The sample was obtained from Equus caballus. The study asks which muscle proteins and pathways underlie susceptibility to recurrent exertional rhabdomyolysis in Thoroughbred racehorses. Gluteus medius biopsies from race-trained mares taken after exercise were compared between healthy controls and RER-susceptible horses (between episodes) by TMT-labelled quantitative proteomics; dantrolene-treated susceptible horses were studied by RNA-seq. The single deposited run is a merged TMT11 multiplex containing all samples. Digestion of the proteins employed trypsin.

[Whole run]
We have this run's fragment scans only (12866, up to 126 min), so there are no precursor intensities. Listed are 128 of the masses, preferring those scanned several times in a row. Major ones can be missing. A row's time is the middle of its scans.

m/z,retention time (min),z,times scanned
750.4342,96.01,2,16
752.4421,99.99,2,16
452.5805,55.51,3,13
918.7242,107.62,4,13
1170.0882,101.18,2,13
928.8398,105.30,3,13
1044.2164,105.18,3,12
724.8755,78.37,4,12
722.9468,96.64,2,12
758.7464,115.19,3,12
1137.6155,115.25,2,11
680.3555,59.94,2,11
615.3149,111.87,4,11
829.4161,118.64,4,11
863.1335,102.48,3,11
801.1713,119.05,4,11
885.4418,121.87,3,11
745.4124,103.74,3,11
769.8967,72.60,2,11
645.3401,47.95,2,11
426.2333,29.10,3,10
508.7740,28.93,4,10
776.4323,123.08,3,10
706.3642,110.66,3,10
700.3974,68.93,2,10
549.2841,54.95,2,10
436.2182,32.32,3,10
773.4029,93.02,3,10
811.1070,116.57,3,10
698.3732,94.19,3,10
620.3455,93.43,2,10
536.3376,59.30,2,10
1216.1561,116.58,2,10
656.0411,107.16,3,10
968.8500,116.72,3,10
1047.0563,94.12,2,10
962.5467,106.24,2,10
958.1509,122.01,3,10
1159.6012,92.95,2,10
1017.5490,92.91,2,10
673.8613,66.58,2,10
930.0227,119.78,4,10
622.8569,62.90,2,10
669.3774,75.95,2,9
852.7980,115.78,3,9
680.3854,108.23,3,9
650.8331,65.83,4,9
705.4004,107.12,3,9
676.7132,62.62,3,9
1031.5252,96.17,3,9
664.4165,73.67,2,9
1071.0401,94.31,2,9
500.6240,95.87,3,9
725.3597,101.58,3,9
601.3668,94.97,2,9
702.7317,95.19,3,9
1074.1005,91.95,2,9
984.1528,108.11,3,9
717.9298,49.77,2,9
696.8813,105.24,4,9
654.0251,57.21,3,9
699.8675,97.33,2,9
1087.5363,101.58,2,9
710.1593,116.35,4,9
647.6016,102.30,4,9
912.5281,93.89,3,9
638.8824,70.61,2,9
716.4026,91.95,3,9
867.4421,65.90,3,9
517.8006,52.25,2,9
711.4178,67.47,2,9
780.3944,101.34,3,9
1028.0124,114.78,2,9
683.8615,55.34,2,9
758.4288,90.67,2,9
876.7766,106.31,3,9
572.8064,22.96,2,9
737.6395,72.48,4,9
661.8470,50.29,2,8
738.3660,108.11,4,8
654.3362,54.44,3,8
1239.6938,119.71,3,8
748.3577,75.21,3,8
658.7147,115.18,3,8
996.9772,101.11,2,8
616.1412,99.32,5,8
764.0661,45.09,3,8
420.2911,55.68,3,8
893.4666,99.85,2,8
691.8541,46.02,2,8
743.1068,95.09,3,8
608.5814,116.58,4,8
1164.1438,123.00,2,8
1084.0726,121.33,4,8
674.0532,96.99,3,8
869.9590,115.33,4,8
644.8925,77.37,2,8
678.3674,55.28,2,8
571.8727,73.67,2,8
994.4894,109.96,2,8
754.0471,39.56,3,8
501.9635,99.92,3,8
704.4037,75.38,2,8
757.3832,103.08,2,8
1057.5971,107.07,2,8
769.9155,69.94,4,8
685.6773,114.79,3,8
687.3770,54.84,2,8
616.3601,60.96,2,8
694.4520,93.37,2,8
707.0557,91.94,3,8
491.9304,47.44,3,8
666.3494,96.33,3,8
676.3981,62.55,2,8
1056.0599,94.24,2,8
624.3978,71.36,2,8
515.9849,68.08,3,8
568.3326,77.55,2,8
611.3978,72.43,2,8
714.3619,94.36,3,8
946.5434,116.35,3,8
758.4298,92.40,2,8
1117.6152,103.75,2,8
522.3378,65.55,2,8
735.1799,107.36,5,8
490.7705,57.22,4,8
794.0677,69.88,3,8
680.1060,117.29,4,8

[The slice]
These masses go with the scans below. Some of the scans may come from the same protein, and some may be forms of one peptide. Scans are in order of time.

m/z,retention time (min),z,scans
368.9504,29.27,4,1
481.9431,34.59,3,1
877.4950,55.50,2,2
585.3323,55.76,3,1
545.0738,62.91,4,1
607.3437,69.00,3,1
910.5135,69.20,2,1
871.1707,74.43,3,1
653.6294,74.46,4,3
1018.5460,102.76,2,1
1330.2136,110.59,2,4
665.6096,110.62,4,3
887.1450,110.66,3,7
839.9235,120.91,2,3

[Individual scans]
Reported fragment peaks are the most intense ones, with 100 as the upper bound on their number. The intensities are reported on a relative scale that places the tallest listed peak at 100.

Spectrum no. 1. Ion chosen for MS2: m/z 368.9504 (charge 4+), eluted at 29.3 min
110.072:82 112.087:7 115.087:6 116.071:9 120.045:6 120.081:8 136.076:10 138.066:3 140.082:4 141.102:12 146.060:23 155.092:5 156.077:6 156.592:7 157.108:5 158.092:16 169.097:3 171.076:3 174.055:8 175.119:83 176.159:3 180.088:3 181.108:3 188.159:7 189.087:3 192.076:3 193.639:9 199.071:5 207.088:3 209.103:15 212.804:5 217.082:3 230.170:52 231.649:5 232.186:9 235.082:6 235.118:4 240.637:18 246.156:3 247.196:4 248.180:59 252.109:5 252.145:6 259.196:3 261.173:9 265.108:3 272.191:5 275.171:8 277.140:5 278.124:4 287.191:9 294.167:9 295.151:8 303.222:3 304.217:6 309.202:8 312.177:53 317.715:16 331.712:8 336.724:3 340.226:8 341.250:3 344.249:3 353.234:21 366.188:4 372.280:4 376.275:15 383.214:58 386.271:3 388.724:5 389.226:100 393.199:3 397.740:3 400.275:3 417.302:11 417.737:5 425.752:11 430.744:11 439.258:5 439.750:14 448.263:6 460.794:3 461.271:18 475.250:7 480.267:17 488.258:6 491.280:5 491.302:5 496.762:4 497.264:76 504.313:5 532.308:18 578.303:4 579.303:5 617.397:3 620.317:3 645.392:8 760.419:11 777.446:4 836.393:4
Interpreted peaks:
175.119: y1
312.177: y2
156.592: y2²⁺
383.214: y3
480.267: y4
240.637: y4²⁺
386.271: b1
193.639: b1²⁺
275.171: b2²⁺
331.712: b3²⁺
777.446: b4
389.226: b4²⁺
439.750: b5²⁺
497.264: b6²⁺
157.108: y1-H2O
158.092: y1-NH3
294.167: y2-H2O
295.151: y2-NH3
366.188: y3-NH3
532.308: b2-NH3
645.392: b3-NH3
760.419: b4-NH3
430.744: b5-H2O²⁺
488.258: b6-H2O²⁺
141.102: int(PA-CO)
169.097: int(PA)
181.108: int(AH-CO)
189.087: int(DT-CO)
199.071: int(DT-H2O)
209.103: int(AH)
217.082: int(DT)
110.072: imm H
112.087: imm R-NH3
136.076: imm Y
230.170: tag ion
Putative peptide: [TMT6plex]-RYIDTDPAHR
Estimated probability: 99%

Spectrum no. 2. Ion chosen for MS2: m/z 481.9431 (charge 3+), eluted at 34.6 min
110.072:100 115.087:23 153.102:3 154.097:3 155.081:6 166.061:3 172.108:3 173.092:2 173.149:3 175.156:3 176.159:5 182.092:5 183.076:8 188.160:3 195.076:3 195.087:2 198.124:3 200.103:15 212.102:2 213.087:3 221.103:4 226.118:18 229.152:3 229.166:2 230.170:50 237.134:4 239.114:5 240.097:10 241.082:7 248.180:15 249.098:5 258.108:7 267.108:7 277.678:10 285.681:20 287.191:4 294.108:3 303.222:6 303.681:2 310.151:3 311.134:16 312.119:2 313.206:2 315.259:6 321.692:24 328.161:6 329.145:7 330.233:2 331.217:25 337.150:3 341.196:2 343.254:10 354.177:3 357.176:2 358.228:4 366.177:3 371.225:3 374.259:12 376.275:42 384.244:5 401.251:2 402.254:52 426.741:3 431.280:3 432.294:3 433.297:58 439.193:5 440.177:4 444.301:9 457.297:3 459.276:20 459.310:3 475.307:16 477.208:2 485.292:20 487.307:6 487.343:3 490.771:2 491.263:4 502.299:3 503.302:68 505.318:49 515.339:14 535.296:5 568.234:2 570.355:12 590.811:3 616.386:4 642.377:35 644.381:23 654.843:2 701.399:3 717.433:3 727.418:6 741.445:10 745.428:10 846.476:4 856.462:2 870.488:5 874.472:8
Interpreted peaks:
376.275: y1
433.297: y2
570.355: y3
285.681: y3²⁺
343.254: b1
444.301: b2
515.339: b3
644.381: b4
745.428: b5
874.472: b6
341.196: y4-H2O²⁺
727.418: b5-H2O
856.462: b6-H2O
315.259: a1
487.343: a3
616.386: a4
717.433: a5
846.476: a6
110.072: imm H
230.170: tag ion
Putative peptide: [TMT6plex]-ITAETEHGK[TMT6plex]
Estimated probability: 99%
Another precursor seems to contribute: [TMT6plex]-TATPQQAQEVHEK[TMT6plex]/4 at m/z 482.02, with b2 402.254, b3 503.302, y2 505.318, y3 642.377, y4 741.445, y5 870.488

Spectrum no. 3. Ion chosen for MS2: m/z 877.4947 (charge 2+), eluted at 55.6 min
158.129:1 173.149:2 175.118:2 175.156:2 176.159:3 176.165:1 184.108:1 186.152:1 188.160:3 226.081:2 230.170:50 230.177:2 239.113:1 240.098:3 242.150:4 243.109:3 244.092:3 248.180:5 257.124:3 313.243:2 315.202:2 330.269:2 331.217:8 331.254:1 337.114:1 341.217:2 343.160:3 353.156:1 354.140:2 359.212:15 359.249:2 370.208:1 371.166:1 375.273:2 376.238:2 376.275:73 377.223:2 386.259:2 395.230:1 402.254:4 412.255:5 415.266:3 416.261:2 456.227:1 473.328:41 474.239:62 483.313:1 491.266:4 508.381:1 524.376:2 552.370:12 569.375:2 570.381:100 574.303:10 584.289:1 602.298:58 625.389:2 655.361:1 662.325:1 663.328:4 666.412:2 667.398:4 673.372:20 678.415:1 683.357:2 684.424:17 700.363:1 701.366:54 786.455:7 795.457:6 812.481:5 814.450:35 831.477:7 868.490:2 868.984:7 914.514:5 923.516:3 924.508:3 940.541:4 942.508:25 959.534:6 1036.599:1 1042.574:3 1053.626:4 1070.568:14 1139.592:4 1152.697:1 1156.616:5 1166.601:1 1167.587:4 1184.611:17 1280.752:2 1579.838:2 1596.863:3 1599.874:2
Interpreted peaks:
376.275: y1
473.328: y2
570.381: y3
684.424: y4
812.481: y5
940.541: y6
1053.626: y7
1152.697: y8
1280.752: y9
359.212: b1
474.239: b2
602.298: b3
701.366: b4
814.450: b5
942.508: b6
1070.568: b7
1184.611: b8
359.249: y1-NH3
552.370: y3-H2O
666.412: y4-H2O
667.398: y4-NH3
795.457: y5-NH3
923.516: y6-NH3
1036.599: y7-NH3
456.227: b2-H2O
584.289: b3-H2O
683.357: b4-H2O
1166.601: b8-H2O
1167.587: b8-NH3
331.217: a1
574.303: a3
673.372: a4
786.455: a5
914.514: a6
1042.574: a7
1156.616: a8
868.490: precursor-H2O²⁺
868.984: precursor-NH3²⁺
242.150: int(LQ)
243.109: int(QN)
244.092: int(DQ)
257.124: int(QQ)
341.217: int(QVL)
343.160: int(DQV)
370.208: int(LQQ)
371.166: int(QQN)
230.170: tag ion
Putative peptide: [TMT6plex]-EDQVLQQNPPK[TMT6plex]
Estimated probability: 99%

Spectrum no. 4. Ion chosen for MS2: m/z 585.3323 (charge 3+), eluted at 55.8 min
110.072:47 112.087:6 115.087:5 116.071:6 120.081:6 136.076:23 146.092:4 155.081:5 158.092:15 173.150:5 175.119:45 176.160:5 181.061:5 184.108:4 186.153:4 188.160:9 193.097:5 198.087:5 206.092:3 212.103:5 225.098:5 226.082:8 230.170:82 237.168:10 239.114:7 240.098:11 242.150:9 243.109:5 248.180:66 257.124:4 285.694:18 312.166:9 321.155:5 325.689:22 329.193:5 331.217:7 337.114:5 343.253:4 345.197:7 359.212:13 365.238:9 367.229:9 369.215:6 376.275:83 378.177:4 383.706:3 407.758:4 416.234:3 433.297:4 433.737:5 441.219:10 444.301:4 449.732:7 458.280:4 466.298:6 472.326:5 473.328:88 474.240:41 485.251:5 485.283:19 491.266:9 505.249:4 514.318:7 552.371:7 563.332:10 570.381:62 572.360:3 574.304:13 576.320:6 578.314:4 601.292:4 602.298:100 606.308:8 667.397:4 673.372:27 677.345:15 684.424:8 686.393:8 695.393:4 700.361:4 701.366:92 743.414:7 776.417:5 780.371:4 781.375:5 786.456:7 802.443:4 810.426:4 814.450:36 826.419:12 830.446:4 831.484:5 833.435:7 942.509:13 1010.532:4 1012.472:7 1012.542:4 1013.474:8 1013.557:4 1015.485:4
The same neutral mass as scan 3, at another charge and at about the same time. Recurring here: that scan's b3, b4, b5, b6, y1, y2, y3 and y4.
Interpreted peaks:
376.275: y1
473.328: y2
237.168: y2²⁺
570.381: y3
285.694: y3²⁺
684.424: y4
359.212: b1
474.240: b2
602.298: b3
701.366: b4
814.450: b5
942.509: b6
552.371: y3-H2O
667.397: y4-NH3
331.217: a1
574.304: a3
673.372: a4
786.456: a5
184.108: int(NP-CO)
212.103: int(NP)
242.150: int(LQ)
243.109: int(QN)
257.124: int(QQ)
230.170: tag ion
Putative peptide: [TMT6plex]-EDQVLQQNPPK[TMT6plex]
Estimated probability: 99%

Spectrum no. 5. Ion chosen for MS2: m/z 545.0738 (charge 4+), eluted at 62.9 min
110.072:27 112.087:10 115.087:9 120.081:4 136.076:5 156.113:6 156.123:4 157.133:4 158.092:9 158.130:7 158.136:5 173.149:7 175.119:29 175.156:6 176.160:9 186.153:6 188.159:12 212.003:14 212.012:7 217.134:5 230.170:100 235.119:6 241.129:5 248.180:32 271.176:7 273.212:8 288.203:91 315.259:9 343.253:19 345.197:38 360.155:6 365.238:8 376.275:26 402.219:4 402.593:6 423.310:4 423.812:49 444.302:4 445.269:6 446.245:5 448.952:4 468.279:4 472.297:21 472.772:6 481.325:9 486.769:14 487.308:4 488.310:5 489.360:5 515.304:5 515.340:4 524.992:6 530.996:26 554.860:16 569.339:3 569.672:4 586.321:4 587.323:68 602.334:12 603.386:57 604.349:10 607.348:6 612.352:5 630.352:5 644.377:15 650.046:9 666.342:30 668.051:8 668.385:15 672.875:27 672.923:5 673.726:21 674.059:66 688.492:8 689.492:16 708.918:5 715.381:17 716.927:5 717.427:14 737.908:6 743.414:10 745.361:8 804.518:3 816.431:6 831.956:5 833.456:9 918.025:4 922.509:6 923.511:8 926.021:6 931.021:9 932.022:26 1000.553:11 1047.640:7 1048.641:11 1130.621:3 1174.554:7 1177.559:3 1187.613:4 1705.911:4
Interpreted peaks:
376.275: y1
423.812: y3²⁺
481.325: y4²⁺
554.860: y5²⁺
603.386: y6²⁺
402.593: y6³⁺
488.310: y8³⁺
530.996: y9³⁺
569.339: y10³⁺
918.025: y11²⁺
612.352: y11³⁺
343.253: b1
472.297: b2
587.323: b3
715.381: b4
816.431: b5
486.769: b6²⁺
666.342: b9²⁺
672.923: y7-NH3²⁺
315.259: a1
444.302: a2
360.155: int(PFD)
112.087: imm R-NH3
120.081: imm F
230.170: tag ion
569.672: y10³⁺ M+1
Putative peptide: [TMT6plex]-LEDQTRPFDLK[TMT6plex]K[TMT6plex]
Estimated probability: 98%

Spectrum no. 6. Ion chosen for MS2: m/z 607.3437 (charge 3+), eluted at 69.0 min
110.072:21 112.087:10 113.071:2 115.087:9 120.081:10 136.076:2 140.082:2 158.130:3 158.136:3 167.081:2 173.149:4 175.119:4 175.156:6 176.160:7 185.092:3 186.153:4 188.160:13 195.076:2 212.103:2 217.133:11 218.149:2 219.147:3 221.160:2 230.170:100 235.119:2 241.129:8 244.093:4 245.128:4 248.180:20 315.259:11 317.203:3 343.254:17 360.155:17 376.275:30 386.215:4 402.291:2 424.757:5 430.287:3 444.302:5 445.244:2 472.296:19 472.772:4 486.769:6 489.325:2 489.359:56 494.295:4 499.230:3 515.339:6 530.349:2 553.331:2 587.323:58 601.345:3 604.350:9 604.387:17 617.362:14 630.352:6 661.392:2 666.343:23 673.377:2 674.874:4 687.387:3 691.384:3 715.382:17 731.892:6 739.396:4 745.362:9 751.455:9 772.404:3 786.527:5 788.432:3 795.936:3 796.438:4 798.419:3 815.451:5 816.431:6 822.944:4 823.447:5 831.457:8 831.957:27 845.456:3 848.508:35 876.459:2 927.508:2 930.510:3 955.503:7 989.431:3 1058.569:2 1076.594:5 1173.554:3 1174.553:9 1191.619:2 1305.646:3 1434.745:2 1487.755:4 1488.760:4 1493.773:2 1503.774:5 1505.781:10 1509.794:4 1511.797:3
Compared with scan 5, this peptide measures about 357.26 Da lighter. Recurring here: scan 5's b1, b2, b3, b4, b5, b6²⁺, b9²⁺ and y1. Shifted by that mass, divided by the ion's charge: that scan's y6²⁺ to 424.757 (y5²⁺ here), y11²⁺ to 739.396 (y10²⁺ here).
Interpreted peaks:
376.275: y1
489.359: y2
604.387: y3
751.455: y4
848.508: y5
424.757: y5²⁺
553.331: y7²⁺
617.362: y8²⁺
674.874: y9²⁺
739.396: y10²⁺
343.254: b1
472.296: b2
587.323: b3
715.382: b4
816.431: b5
486.769: b6²⁺
666.343: b9²⁺
494.295: y6-NH3²⁺
798.419: b5-H2O
955.503: b6-NH3
315.259: a1
444.302: a2
687.387: a4
788.432: a5
601.345: precursor-H2O³⁺
217.133: int(PF-CO)
244.093: int(DQ)
245.128: int(PF)
360.155: int(PFD)
386.215: int(QTR)
112.087: imm R-NH3
120.081: imm F
230.170: tag ion
Putative peptide: [TMT6plex]-LEDQTRPFDLK[TMT6plex]
Estimated probability: 99%

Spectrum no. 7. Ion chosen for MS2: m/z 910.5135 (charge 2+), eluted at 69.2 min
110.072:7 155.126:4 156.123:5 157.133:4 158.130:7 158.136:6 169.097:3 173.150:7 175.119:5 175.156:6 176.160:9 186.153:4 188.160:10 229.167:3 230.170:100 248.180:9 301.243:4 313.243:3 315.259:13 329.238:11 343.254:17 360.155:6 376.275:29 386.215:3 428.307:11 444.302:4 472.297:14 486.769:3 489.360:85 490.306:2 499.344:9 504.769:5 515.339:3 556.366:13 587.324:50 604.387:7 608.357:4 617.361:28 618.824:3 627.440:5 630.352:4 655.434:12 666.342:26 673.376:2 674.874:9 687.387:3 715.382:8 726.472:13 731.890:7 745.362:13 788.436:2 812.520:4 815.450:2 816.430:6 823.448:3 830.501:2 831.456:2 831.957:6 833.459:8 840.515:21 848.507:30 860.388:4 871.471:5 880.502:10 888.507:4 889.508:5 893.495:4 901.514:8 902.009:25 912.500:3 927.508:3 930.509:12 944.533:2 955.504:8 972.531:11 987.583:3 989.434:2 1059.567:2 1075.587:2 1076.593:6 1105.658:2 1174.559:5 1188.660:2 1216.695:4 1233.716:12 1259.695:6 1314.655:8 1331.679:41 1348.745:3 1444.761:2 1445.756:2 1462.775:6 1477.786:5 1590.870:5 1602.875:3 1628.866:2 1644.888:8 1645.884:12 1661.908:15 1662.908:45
The same neutral mass as scan 6, at another charge and at about the same time. The peaks in common include scan 6's b6²⁺, b9²⁺, y1, y2, y3, y5, y8²⁺ and y9²⁺.
Interpreted peaks:
376.275: y1
489.360: y2
604.387: y3
848.507: y5
1105.658: y7
1233.716: y8
617.361: y8²⁺
1348.745: y9
674.874: y9²⁺
1477.786: y10
343.254: b1
472.297: b2
587.324: b3
715.382: b4
816.430: b5
972.531: b6
486.769: b6²⁺
1331.679: b9
666.342: b9²⁺
1444.761: b10
830.501: y5-H2O
987.583: y6-NH3
1216.695: y8-NH3
608.357: y8-H2O²⁺
955.504: b6-NH3
1314.655: b9-NH3
315.259: a1
444.302: a2
687.387: a4
788.436: a5
944.533: a6
901.514: precursor-H2O²⁺
902.009: precursor-NH3²⁺
360.155: int(PFD)
386.215: int(QTR)
230.170: tag ion
1445.756: b10 M+1
Putative peptide: [TMT6plex]-LEDQTRPFDLK[TMT6plex]
Estimated probability: 99%

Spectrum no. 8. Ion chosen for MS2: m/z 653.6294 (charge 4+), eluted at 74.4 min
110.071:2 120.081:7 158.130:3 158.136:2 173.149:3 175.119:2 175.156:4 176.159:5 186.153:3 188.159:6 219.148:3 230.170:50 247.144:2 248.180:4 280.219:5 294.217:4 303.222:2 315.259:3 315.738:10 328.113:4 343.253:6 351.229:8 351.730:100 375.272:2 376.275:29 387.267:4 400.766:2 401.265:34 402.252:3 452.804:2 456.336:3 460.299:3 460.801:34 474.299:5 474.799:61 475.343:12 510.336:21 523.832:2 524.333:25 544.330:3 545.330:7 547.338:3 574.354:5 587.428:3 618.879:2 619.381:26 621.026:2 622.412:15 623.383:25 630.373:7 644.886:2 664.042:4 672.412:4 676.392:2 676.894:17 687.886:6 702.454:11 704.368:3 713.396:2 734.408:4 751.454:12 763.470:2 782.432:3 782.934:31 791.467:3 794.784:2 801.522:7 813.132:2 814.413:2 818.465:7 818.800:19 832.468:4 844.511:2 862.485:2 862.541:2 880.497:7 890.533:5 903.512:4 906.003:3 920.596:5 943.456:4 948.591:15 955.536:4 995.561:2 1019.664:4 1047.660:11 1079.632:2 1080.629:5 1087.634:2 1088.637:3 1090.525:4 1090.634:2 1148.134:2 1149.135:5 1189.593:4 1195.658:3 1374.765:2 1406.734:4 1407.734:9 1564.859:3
Interpreted peaks:
376.275: y1
475.343: y2
622.412: y3
751.454: y4
880.497: y5
619.381: y6²⁺
676.894: y7²⁺
734.408: y8²⁺
1564.859: y9
782.934: y9²⁺
832.468: y10²⁺
906.003: y11²⁺
955.536: y12²⁺
587.428: b1
294.217: b1²⁺
702.454: b2
351.730: b2²⁺
801.522: b3
401.265: b3²⁺
948.591: b4
474.799: b4²⁺
1047.660: b5
524.333: b5²⁺
630.373: b7²⁺
1374.765: b8
687.886: b8²⁺
621.026: b10³⁺
995.561: b11²⁺
664.042: b11³⁺
862.485: y5-H2O
920.596: a4
1019.664: a5
219.148: int(VF-CO)
247.144: int(VF)
328.113: int(PDD)
814.413: int(PDDK[TMT6plex]E)
943.456: int(PDDK[TMT6plex]EE)
120.081: imm F
230.170: tag ion
Putative peptide: [TMT6plex]-K[TMT6plex]DVFVPDDK[TMT6plex]EEFVK[TMT6plex]
Estimated probability: 99%

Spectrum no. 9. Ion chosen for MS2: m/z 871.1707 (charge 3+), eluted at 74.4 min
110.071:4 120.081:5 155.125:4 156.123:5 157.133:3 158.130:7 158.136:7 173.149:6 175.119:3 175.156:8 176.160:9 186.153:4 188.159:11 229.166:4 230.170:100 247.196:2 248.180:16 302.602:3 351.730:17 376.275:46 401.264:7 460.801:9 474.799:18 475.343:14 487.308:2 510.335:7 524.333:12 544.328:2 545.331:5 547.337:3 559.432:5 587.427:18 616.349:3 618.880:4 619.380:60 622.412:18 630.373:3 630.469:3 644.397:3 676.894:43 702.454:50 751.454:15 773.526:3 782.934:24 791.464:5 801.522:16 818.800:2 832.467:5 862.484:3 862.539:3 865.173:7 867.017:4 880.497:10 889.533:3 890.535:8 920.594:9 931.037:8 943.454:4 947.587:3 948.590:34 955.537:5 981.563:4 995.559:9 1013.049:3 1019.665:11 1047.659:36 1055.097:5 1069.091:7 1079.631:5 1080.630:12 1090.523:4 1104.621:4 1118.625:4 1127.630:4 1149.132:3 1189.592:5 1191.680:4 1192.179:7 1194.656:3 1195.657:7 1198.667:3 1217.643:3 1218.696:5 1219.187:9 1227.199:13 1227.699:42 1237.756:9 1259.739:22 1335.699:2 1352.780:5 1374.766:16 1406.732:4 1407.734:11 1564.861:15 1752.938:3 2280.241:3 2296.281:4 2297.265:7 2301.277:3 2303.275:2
The same neutral mass as scan 8, in a different charge state and at about the same time. The peaks in common include scan 8's y4, y5, y6²⁺, y7²⁺, y9, y9²⁺, y10²⁺ and y12²⁺.
Interpreted peaks:
376.275: y1
475.343: y2
622.412: y3
751.454: y4
880.497: y5
1237.756: y6
619.380: y6²⁺
1352.780: y7
676.894: y7²⁺
1564.861: y9
782.934: y9²⁺
832.467: y10²⁺
955.537: y12²⁺
1013.049: y13²⁺
587.427: b1
702.454: b2
351.730: b2²⁺
801.522: b3
401.264: b3²⁺
948.590: b4
474.799: b4²⁺
1047.659: b5
524.333: b5²⁺
1259.739: b7
630.373: b7²⁺
1374.766: b8
931.037: b10²⁺
995.559: b11²⁺
1069.091: b12²⁺
1118.625: b13²⁺
862.484: y5-H2O
559.432: a1
773.526: a3
920.594: a4
1019.665: a5
865.173: precursor-H2O³⁺
487.308: int(K[TMT6plex]E)
616.349: int(K[TMT6plex]EE)
943.454: int(PDDK[TMT6plex]EE)
120.081: imm F
230.170: tag ion
Putative peptide: [TMT6plex]-K[TMT6plex]DVFVPDDK[TMT6plex]EEFVK[TMT6plex]
Estimated probability: 99%

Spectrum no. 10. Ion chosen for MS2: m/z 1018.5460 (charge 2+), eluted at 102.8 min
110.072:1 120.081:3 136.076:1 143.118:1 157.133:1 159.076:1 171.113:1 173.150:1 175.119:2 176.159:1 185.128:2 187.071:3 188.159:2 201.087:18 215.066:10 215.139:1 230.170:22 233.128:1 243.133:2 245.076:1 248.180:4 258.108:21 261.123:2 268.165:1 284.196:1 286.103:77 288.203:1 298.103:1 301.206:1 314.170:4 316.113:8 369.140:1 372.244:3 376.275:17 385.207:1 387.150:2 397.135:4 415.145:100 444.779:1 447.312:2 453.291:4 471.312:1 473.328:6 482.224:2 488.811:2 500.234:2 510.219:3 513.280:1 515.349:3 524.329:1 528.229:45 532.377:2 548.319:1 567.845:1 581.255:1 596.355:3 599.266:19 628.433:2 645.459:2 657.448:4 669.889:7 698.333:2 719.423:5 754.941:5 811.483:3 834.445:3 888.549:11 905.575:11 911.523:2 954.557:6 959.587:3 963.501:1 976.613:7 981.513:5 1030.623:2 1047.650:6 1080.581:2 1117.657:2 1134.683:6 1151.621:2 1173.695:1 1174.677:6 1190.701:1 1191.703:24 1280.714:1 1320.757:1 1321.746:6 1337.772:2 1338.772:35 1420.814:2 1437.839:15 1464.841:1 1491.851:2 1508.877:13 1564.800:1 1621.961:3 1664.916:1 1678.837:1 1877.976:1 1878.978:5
Interpreted peaks:
376.275: y1
532.377: y2
645.459: y3
905.575: y5
976.613: y6
1047.650: y7
1134.683: y8
567.845: y8²⁺
1191.703: y9
596.355: y9²⁺
1338.772: y10
669.889: y10²⁺
1437.839: y11
719.423: y11²⁺
1508.877: y12
754.941: y12²⁺
1621.961: y13
811.483: y13²⁺
911.523: y15²⁺
215.066: b2
286.103: b3
415.145: b4
528.229: b5
599.266: b6
698.333: b7
515.349: y2-NH3
628.433: y3-NH3
888.549: y5-NH3
959.587: y6-NH3
1030.623: y7-NH3
1117.657: y8-NH3
1173.695: y9-H2O
1174.677: y9-NH3
1320.757: y10-H2O
1321.746: y10-NH3
1420.814: y11-NH3
1491.851: y12-NH3
397.135: b4-H2O
510.219: b5-H2O
581.255: b6-H2O
187.071: a2
258.108: a3
387.150: a4
500.234: a5
143.118: int(AV-CO)
157.133: int(LA-CO)
159.076: int(SA)
171.113: int(AV)
185.128: int(LA)
201.087: int(AE)
215.139: int(EL-CO)
233.128: int(PY-CO)
243.133: int(EL)
261.123: int(PY)
284.196: int(LAV)
298.103: int(DAE-H2O)
314.170: int(AEL)
316.113: int(DAE)
385.207: int(AELA)
120.081: imm F
136.076: imm Y
230.170: tag ion
Putative peptide: [Acetyl]-GDAELAVFGSAAPYLRK[TMT6plex]
Estimated probability: 99%

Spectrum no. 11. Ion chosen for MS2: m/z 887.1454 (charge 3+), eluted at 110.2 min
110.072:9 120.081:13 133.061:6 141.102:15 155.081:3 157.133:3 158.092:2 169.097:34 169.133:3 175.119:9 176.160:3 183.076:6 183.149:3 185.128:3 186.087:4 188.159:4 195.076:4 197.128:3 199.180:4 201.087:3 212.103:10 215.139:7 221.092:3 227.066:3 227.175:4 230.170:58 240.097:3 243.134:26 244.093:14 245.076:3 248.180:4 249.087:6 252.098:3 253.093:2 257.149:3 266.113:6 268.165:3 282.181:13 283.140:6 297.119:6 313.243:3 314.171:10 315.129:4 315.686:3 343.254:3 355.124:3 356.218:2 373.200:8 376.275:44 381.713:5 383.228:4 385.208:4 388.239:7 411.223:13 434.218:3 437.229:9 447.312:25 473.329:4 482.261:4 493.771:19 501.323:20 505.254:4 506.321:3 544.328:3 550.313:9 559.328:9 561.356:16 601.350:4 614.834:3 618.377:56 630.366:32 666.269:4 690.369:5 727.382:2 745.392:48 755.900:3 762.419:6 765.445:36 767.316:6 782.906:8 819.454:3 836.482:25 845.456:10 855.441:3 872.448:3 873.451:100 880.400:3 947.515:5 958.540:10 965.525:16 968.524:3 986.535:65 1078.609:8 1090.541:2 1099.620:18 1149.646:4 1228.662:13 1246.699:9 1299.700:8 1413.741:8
Interpreted peaks:
376.275: y1
447.312: y2
561.356: y3
618.377: y4
765.445: y5
383.228: y5²⁺
836.482: y6
965.525: y7
1078.609: y8
1149.646: y9
1246.699: y10
388.239: b2
501.323: b3
630.366: b4
745.392: b5
873.451: b6
986.535: b7
1099.620: b8
1228.662: b9
1299.700: b10
1413.741: b11
544.328: y3-NH3
601.350: y4-NH3
819.454: y6-NH3
947.515: y7-H2O
727.382: b5-H2O
855.441: b6-H2O
968.524: b7-H2O
473.329: a3
845.456: a6
958.540: a7
141.102: int(PA-CO)
157.133: int(AL-CO)
158.092: int(AN-CO)
169.097: int(PA)
183.076: int(EA-H2O)
185.128: int(AL)
186.087: int(AN)
197.128: int(TL-H2O)
199.180: int(II-CO)
201.087: int(EA)
212.103: int(NP)
215.139: int(TL)
227.066: int(ED-H2O)
227.175: int(II)
243.134: int(LE)
244.093: int(DQ)
245.076: int(ED)
282.181: int(PAL)
283.140: int(ANP)
297.119: int(EAN-H2O)
314.171: int(IEA)
315.129: int(EAN)
356.218: int(IIE)
385.208: int(ALEA)
411.223: int(PALE)
482.261: int(PALEA)
120.081: imm F
230.170: tag ion
Putative peptide: [TMT6plex]-GTLEDQIIEANPALEAFGNAK[TMT6plex]
Estimated probability: 99%

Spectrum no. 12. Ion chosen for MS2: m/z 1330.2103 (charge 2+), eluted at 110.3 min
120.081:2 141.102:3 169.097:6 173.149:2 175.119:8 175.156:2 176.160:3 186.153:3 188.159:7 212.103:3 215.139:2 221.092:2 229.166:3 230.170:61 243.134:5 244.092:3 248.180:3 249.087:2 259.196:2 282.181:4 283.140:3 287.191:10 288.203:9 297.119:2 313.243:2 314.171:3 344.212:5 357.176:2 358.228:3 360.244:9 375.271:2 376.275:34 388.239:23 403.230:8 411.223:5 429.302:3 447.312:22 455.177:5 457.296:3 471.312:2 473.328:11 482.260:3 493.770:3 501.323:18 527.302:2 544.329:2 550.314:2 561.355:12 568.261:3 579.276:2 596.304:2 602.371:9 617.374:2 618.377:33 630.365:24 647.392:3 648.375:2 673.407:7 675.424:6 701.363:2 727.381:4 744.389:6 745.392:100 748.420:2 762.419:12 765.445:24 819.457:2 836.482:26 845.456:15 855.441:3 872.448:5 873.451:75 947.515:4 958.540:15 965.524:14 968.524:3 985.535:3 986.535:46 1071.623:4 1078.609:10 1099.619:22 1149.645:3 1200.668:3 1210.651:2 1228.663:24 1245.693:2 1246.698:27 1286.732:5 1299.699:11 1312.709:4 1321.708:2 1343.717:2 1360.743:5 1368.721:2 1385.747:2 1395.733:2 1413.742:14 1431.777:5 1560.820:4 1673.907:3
Same neutral mass as scan 11, at another charge and at about the same time. The peaks in common include scan 11's y3, y4, y5, y6, y7, y8, y9 and y10.
Interpreted peaks:
376.275: y1
447.312: y2
561.355: y3
618.377: y4
765.445: y5
836.482: y6
965.524: y7
1078.609: y8
1149.645: y9
1246.698: y10
1360.743: y11
1431.777: y12
1560.820: y13
1673.907: y14
287.191: b1
388.239: b2
501.323: b3
630.365: b4
745.392: b5
873.451: b6
986.535: b7
1099.619: b8
1228.663: b9
1299.699: b10
1413.742: b11
429.302: y2-H2O
544.329: y3-NH3
748.420: y5-NH3
819.457: y6-NH3
947.515: y7-H2O
1343.717: y11-NH3
727.381: b5-H2O
855.441: b6-H2O
968.524: b7-H2O
1210.651: b9-H2O
1395.733: b11-H2O
259.196: a1
360.244: a2
473.328: a3
602.371: a4
845.456: a6
958.540: a7
1071.623: a8
1200.668: a9
1385.747: a11
1321.708: precursor-NH3²⁺
141.102: int(PA-CO)
169.097: int(PA)
212.103: int(NP)
215.139: int(TL)
243.134: int(LE)
244.092: int(DQ)
282.181: int(PAL)
283.140: int(ANP)
314.171: int(IEA)
357.176: int(DQI)
411.223: int(PALE)
482.260: int(PALEA)
120.081: imm F
230.170: tag ion
Putative peptide: [TMT6plex]-GTLEDQIIEANPALEAFGNAK[TMT6plex]
Estimated probability: 99%

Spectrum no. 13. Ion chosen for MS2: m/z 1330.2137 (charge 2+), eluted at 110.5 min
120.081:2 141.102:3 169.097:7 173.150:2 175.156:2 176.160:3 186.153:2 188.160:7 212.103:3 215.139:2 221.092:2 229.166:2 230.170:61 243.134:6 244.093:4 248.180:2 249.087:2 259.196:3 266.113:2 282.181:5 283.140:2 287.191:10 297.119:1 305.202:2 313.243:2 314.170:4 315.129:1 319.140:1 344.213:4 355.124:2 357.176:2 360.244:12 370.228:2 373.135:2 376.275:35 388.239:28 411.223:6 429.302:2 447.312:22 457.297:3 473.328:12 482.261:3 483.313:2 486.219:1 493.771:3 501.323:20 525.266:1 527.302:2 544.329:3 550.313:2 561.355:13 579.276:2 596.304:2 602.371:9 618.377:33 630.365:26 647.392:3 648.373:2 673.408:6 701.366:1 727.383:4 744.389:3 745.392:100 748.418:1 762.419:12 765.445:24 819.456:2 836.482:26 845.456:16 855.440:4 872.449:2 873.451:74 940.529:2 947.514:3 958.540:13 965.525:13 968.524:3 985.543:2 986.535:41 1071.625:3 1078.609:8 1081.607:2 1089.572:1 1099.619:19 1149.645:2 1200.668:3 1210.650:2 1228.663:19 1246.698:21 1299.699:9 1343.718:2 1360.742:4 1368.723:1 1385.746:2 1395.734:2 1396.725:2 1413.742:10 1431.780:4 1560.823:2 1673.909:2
The same neutral mass as scan 11, at another charge and at about the same time. The peaks in common include scan 11's y3, y4, y5, y6, y7, y8, y9 and y10.
Interpreted peaks:
376.275: y1
447.312: y2
561.355: y3
618.377: y4
765.445: y5
836.482: y6
965.525: y7
1078.609: y8
1149.645: y9
1246.698: y10
1360.742: y11
1431.780: y12
1560.823: y13
1673.909: y14
287.191: b1
388.239: b2
501.323: b3
630.365: b4
745.392: b5
873.451: b6
986.535: b7
1099.619: b8
1228.663: b9
1299.699: b10
1413.742: b11
429.302: y2-H2O
544.329: y3-NH3
748.418: y5-NH3
819.456: y6-NH3
947.514: y7-H2O
1343.718: y11-NH3
370.228: b2-H2O
483.313: b3-H2O
727.383: b5-H2O
855.440: b6-H2O
968.524: b7-H2O
1081.607: b8-H2O
1210.650: b9-H2O
1395.734: b11-H2O
1396.725: b11-NH3
259.196: a1
360.244: a2
473.328: a3
602.371: a4
845.456: a6
958.540: a7
1071.625: a8
1200.668: a9
1385.746: a11
141.102: int(PA-CO)
169.097: int(PA)
212.103: int(NP)
215.139: int(TL)
243.134: int(LE)
244.093: int(DQ)
282.181: int(PAL)
283.140: int(ANP)
297.119: int(EAN-H2O)
314.170: int(IEA)
315.129: int(EAN)
319.140: int(FGN)
355.124: int(EDQ-H2O)
357.176: int(DQI)
373.135: int(EDQ)
411.223: int(PALE)
482.261: int(PALEA)
486.219: int(LEDQ)
120.081: imm F
230.170: tag ion
Putative peptide: [TMT6plex]-GTLEDQIIEANPALEAFGNAK[TMT6plex]
Estimated probability: 99%

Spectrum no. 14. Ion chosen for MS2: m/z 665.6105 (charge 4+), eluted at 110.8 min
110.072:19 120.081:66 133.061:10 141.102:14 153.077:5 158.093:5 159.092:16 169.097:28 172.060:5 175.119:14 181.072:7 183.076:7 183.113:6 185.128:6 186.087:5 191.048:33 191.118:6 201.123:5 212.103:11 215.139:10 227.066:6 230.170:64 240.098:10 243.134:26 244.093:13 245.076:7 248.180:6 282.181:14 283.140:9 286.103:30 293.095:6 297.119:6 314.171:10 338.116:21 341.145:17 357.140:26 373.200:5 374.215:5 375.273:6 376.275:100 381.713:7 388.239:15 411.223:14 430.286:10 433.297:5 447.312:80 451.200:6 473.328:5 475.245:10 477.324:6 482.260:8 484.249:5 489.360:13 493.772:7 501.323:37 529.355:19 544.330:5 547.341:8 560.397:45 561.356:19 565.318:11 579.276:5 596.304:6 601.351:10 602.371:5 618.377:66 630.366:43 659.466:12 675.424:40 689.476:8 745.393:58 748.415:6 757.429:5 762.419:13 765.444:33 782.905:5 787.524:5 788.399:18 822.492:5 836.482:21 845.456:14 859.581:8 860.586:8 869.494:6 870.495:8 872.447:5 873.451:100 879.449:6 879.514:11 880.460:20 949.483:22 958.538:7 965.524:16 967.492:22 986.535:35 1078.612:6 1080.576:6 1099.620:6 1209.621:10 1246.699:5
The same neutral mass as scan 13, at another charge and at about the same time. The peaks in common include scan 13's y2, y3, y4, y5, y6, y7, y8 and y10.
Interpreted peaks:
376.275: y1
447.312: y2
561.356: y3
618.377: y4
765.444: y5
836.482: y6
965.524: y7
1078.612: y8
1246.699: y10
388.239: b2
501.323: b3
630.366: b4
745.393: b5
873.451: b6
986.535: b7
1099.620: b8
430.286: y2-NH3
544.330: y3-NH3
601.351: y4-NH3
748.415: y5-NH3
473.328: a3
602.371: a4
845.456: a6
958.538: a7
141.102: int(PA-CO)
158.093: int(AN-CO)
169.097: int(PA)
185.128: int(AL)
186.087: int(AN)
212.103: int(NP)
215.139: int(TL)
227.066: int(ED-H2O)
243.134: int(LE)
244.093: int(DQ)
245.076: int(ED)
282.181: int(PAL)
283.140: int(ANP)
314.171: int(IEA)
411.223: int(PALE)
482.260: int(PALEA)
120.081: imm F
230.170: tag ion
Putative peptide: [TMT6plex]-GTLEDQIIEANPALEAFGNAK[TMT6plex]
Estimated probability: 98%
Another precursor seems to contribute: [TMT6plex]-FTSVTDSLEQVLAK[TMT6plex]/3 at m/z 666.05, with y3 560.397, b3 565.318, y4 659.466, y5 787.524, b6 880.460, b7 967.492, b8 1080.576, b9 1209.621

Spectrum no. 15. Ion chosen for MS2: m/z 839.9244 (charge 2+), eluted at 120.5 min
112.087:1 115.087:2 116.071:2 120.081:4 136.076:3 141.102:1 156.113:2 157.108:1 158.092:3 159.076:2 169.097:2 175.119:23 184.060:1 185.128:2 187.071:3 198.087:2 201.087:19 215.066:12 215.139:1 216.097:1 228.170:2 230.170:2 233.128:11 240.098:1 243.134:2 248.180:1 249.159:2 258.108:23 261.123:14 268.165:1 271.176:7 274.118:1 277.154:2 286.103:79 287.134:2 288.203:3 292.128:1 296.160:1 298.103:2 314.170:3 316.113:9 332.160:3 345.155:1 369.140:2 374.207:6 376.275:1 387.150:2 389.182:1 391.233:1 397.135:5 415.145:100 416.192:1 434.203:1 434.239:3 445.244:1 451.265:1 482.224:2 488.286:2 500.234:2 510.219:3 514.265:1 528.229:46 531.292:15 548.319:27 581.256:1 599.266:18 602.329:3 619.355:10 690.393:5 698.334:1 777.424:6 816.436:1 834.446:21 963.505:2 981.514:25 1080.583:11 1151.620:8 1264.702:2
Against scan 10, the neutral mass is about 357.24 Da lighter. The peaks in common include scan 10's b2, b3, b4, b5, b6 and b7. Moved by the same mass: that scan's y5 to 548.319 (y4 here), y6 to 619.355 (y5 here), y7 to 690.393 (y6 here), y8 to 777.424 (y7 here), y9 to 834.446 (y8 here).
Interpreted peaks:
175.119: y1
288.203: y2
451.265: y3
548.319: y4
619.355: y5
690.393: y6
777.424: y7
834.446: y8
981.514: y9
1080.583: y10
1151.620: y11
1264.702: y12
215.066: b2
286.103: b3
415.145: b4
528.229: b5
599.266: b6
698.334: b7
157.108: y1-H2O
158.092: y1-NH3
271.176: y2-NH3
434.239: y3-NH3
531.292: y4-NH3
602.329: y5-NH3
816.436: y8-H2O
963.505: y9-H2O
397.135: b4-H2O
510.219: b5-H2O
581.256: b6-H2O
187.071: a2
258.108: a3
387.150: a4
500.234: a5
141.102: int(AP-CO)
159.076: int(SA)
169.097: int(AP)
185.128: int(LA)
198.087: int(GSA-H2O)
201.087: int(AE)
215.139: int(EL-CO)
216.097: int(GSA)
233.128: int(PY-CO)
243.134: int(EL)
249.159: int(YL-CO)
261.123: int(PY)
274.118: int(FGS-H2O)
277.154: int(YL)
287.134: int(GSAA)
292.128: int(FGS)
296.160: int(AEL-H2O)
298.103: int(DAE-H2O)
314.170: int(AEL)
316.113: int(DAE)
332.160: int(APY)
374.207: int(PYL)
445.244: int(APYL)
112.087: imm R-NH3
120.081: imm F
136.076: imm Y
Putative peptide: [Acetyl]-GDAELAVFGSAAPYLR
Estimated probability: 99%

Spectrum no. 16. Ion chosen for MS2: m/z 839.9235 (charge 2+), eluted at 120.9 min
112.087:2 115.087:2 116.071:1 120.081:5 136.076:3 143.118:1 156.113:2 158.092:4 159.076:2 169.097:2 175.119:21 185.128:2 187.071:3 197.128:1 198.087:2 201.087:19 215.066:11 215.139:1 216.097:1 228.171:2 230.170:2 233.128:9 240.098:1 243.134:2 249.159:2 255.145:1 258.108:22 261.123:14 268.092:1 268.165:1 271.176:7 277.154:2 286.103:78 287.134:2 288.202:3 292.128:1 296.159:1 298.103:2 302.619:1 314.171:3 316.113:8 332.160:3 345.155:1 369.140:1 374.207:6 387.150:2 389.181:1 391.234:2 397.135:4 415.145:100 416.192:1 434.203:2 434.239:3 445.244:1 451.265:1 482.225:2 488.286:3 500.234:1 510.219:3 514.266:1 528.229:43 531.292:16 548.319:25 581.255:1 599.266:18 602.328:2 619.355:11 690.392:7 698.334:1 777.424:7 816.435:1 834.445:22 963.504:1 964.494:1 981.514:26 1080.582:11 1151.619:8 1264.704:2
Same precursor as scan 15 and at about the same time. The peaks in common include that scan's y5, y6, y7, y8, y9, y10, y11 and y12.
Interpreted peaks:
175.119: y1
288.202: y2
451.265: y3
548.319: y4
619.355: y5
690.392: y6
777.424: y7
834.445: y8
981.514: y9
1080.582: y10
1151.619: y11
1264.704: y12
215.066: b2
286.103: b3
415.145: b4
528.229: b5
599.266: b6
698.334: b7
158.092: y1-NH3
271.176: y2-NH3
434.239: y3-NH3
531.292: y4-NH3
602.328: y5-NH3
816.435: y8-H2O
963.504: y9-H2O
964.494: y9-NH3
268.092: b3-H2O
397.135: b4-H2O
510.219: b5-H2O
581.255: b6-H2O
187.071: a2
258.108: a3
387.150: a4
500.234: a5
159.076: int(SA)
169.097: int(AP)
185.128: int(LA)
198.087: int(GSA-H2O)
201.087: int(AE)
215.139: int(EL-CO)
216.097: int(GSA)
233.128: int(PY-CO)
243.134: int(EL)
249.159: int(YL-CO)
261.123: int(PY)
277.154: int(YL)
287.134: int(GSAA)
292.128: int(FGS)
296.159: int(AEL-H2O)
298.103: int(DAE-H2O)
314.171: int(AEL)
316.113: int(DAE)
332.160: int(APY)
374.207: int(PYL)
445.244: int(APYL)
112.087: imm R-NH3
120.081: imm F
136.076: imm Y
Putative peptide: [Acetyl]-GDAELAVFGSAAPYLR
Estimated probability: 99%

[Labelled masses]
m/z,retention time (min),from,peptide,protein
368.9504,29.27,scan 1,[TMT6plex]-RYIDTDPAHR,GSN
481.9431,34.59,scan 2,[TMT6plex]-ITAETEHGK[TMT6plex],MYH7
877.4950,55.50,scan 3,[TMT6plex]-EDQVLQQNPPK[TMT6plex],MYH7
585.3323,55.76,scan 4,[TMT6plex]-EDQVLQQNPPK[TMT6plex],MYH7
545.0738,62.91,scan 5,[TMT6plex]-LEDQTRPFDLK[TMT6plex]K[TMT6plex],MYH7
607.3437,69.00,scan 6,[TMT6plex]-LEDQTRPFDLK[TMT6plex],MYH7
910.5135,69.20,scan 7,[TMT6plex]-LEDQTRPFDLK[TMT6plex],MYH7
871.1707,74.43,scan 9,[TMT6plex]-K[TMT6plex]DVFVPDDK[TMT6plex]EEFVK[TMT6plex],MYH7
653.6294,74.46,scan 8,[TMT6plex]-K[TMT6plex]DVFVPDDK[TMT6plex]EEFVK[TMT6plex],MYH7
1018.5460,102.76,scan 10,[Acetyl]-GDAELAVFGSAAPYLRK[TMT6plex],MYH7
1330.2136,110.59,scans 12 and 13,[TMT6plex]-GTLEDQIIEANPALEAFGNAK[TMT6plex],MYH7
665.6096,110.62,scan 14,[TMT6plex]-GTLEDQIIEANPALEAFGNAK[TMT6plex],MYH7
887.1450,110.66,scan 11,[TMT6plex]-GTLEDQIIEANPALEAFGNAK[TMT6plex],MYH7
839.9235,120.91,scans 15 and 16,[Acetyl]-GDAELAVFGSAAPYLR,MYH7

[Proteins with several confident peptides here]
- Scans 2, 3, 4, 5, 6, 7, 8, 9, 10, 11, 12, 13, 14, 15 and 16: 8 peptides of Myosin-7 (MYH7, Q8MJU9). These scans cover residues 2-18, 24-48, 59-67, 73-83 and 214-234 of its 1935 residues.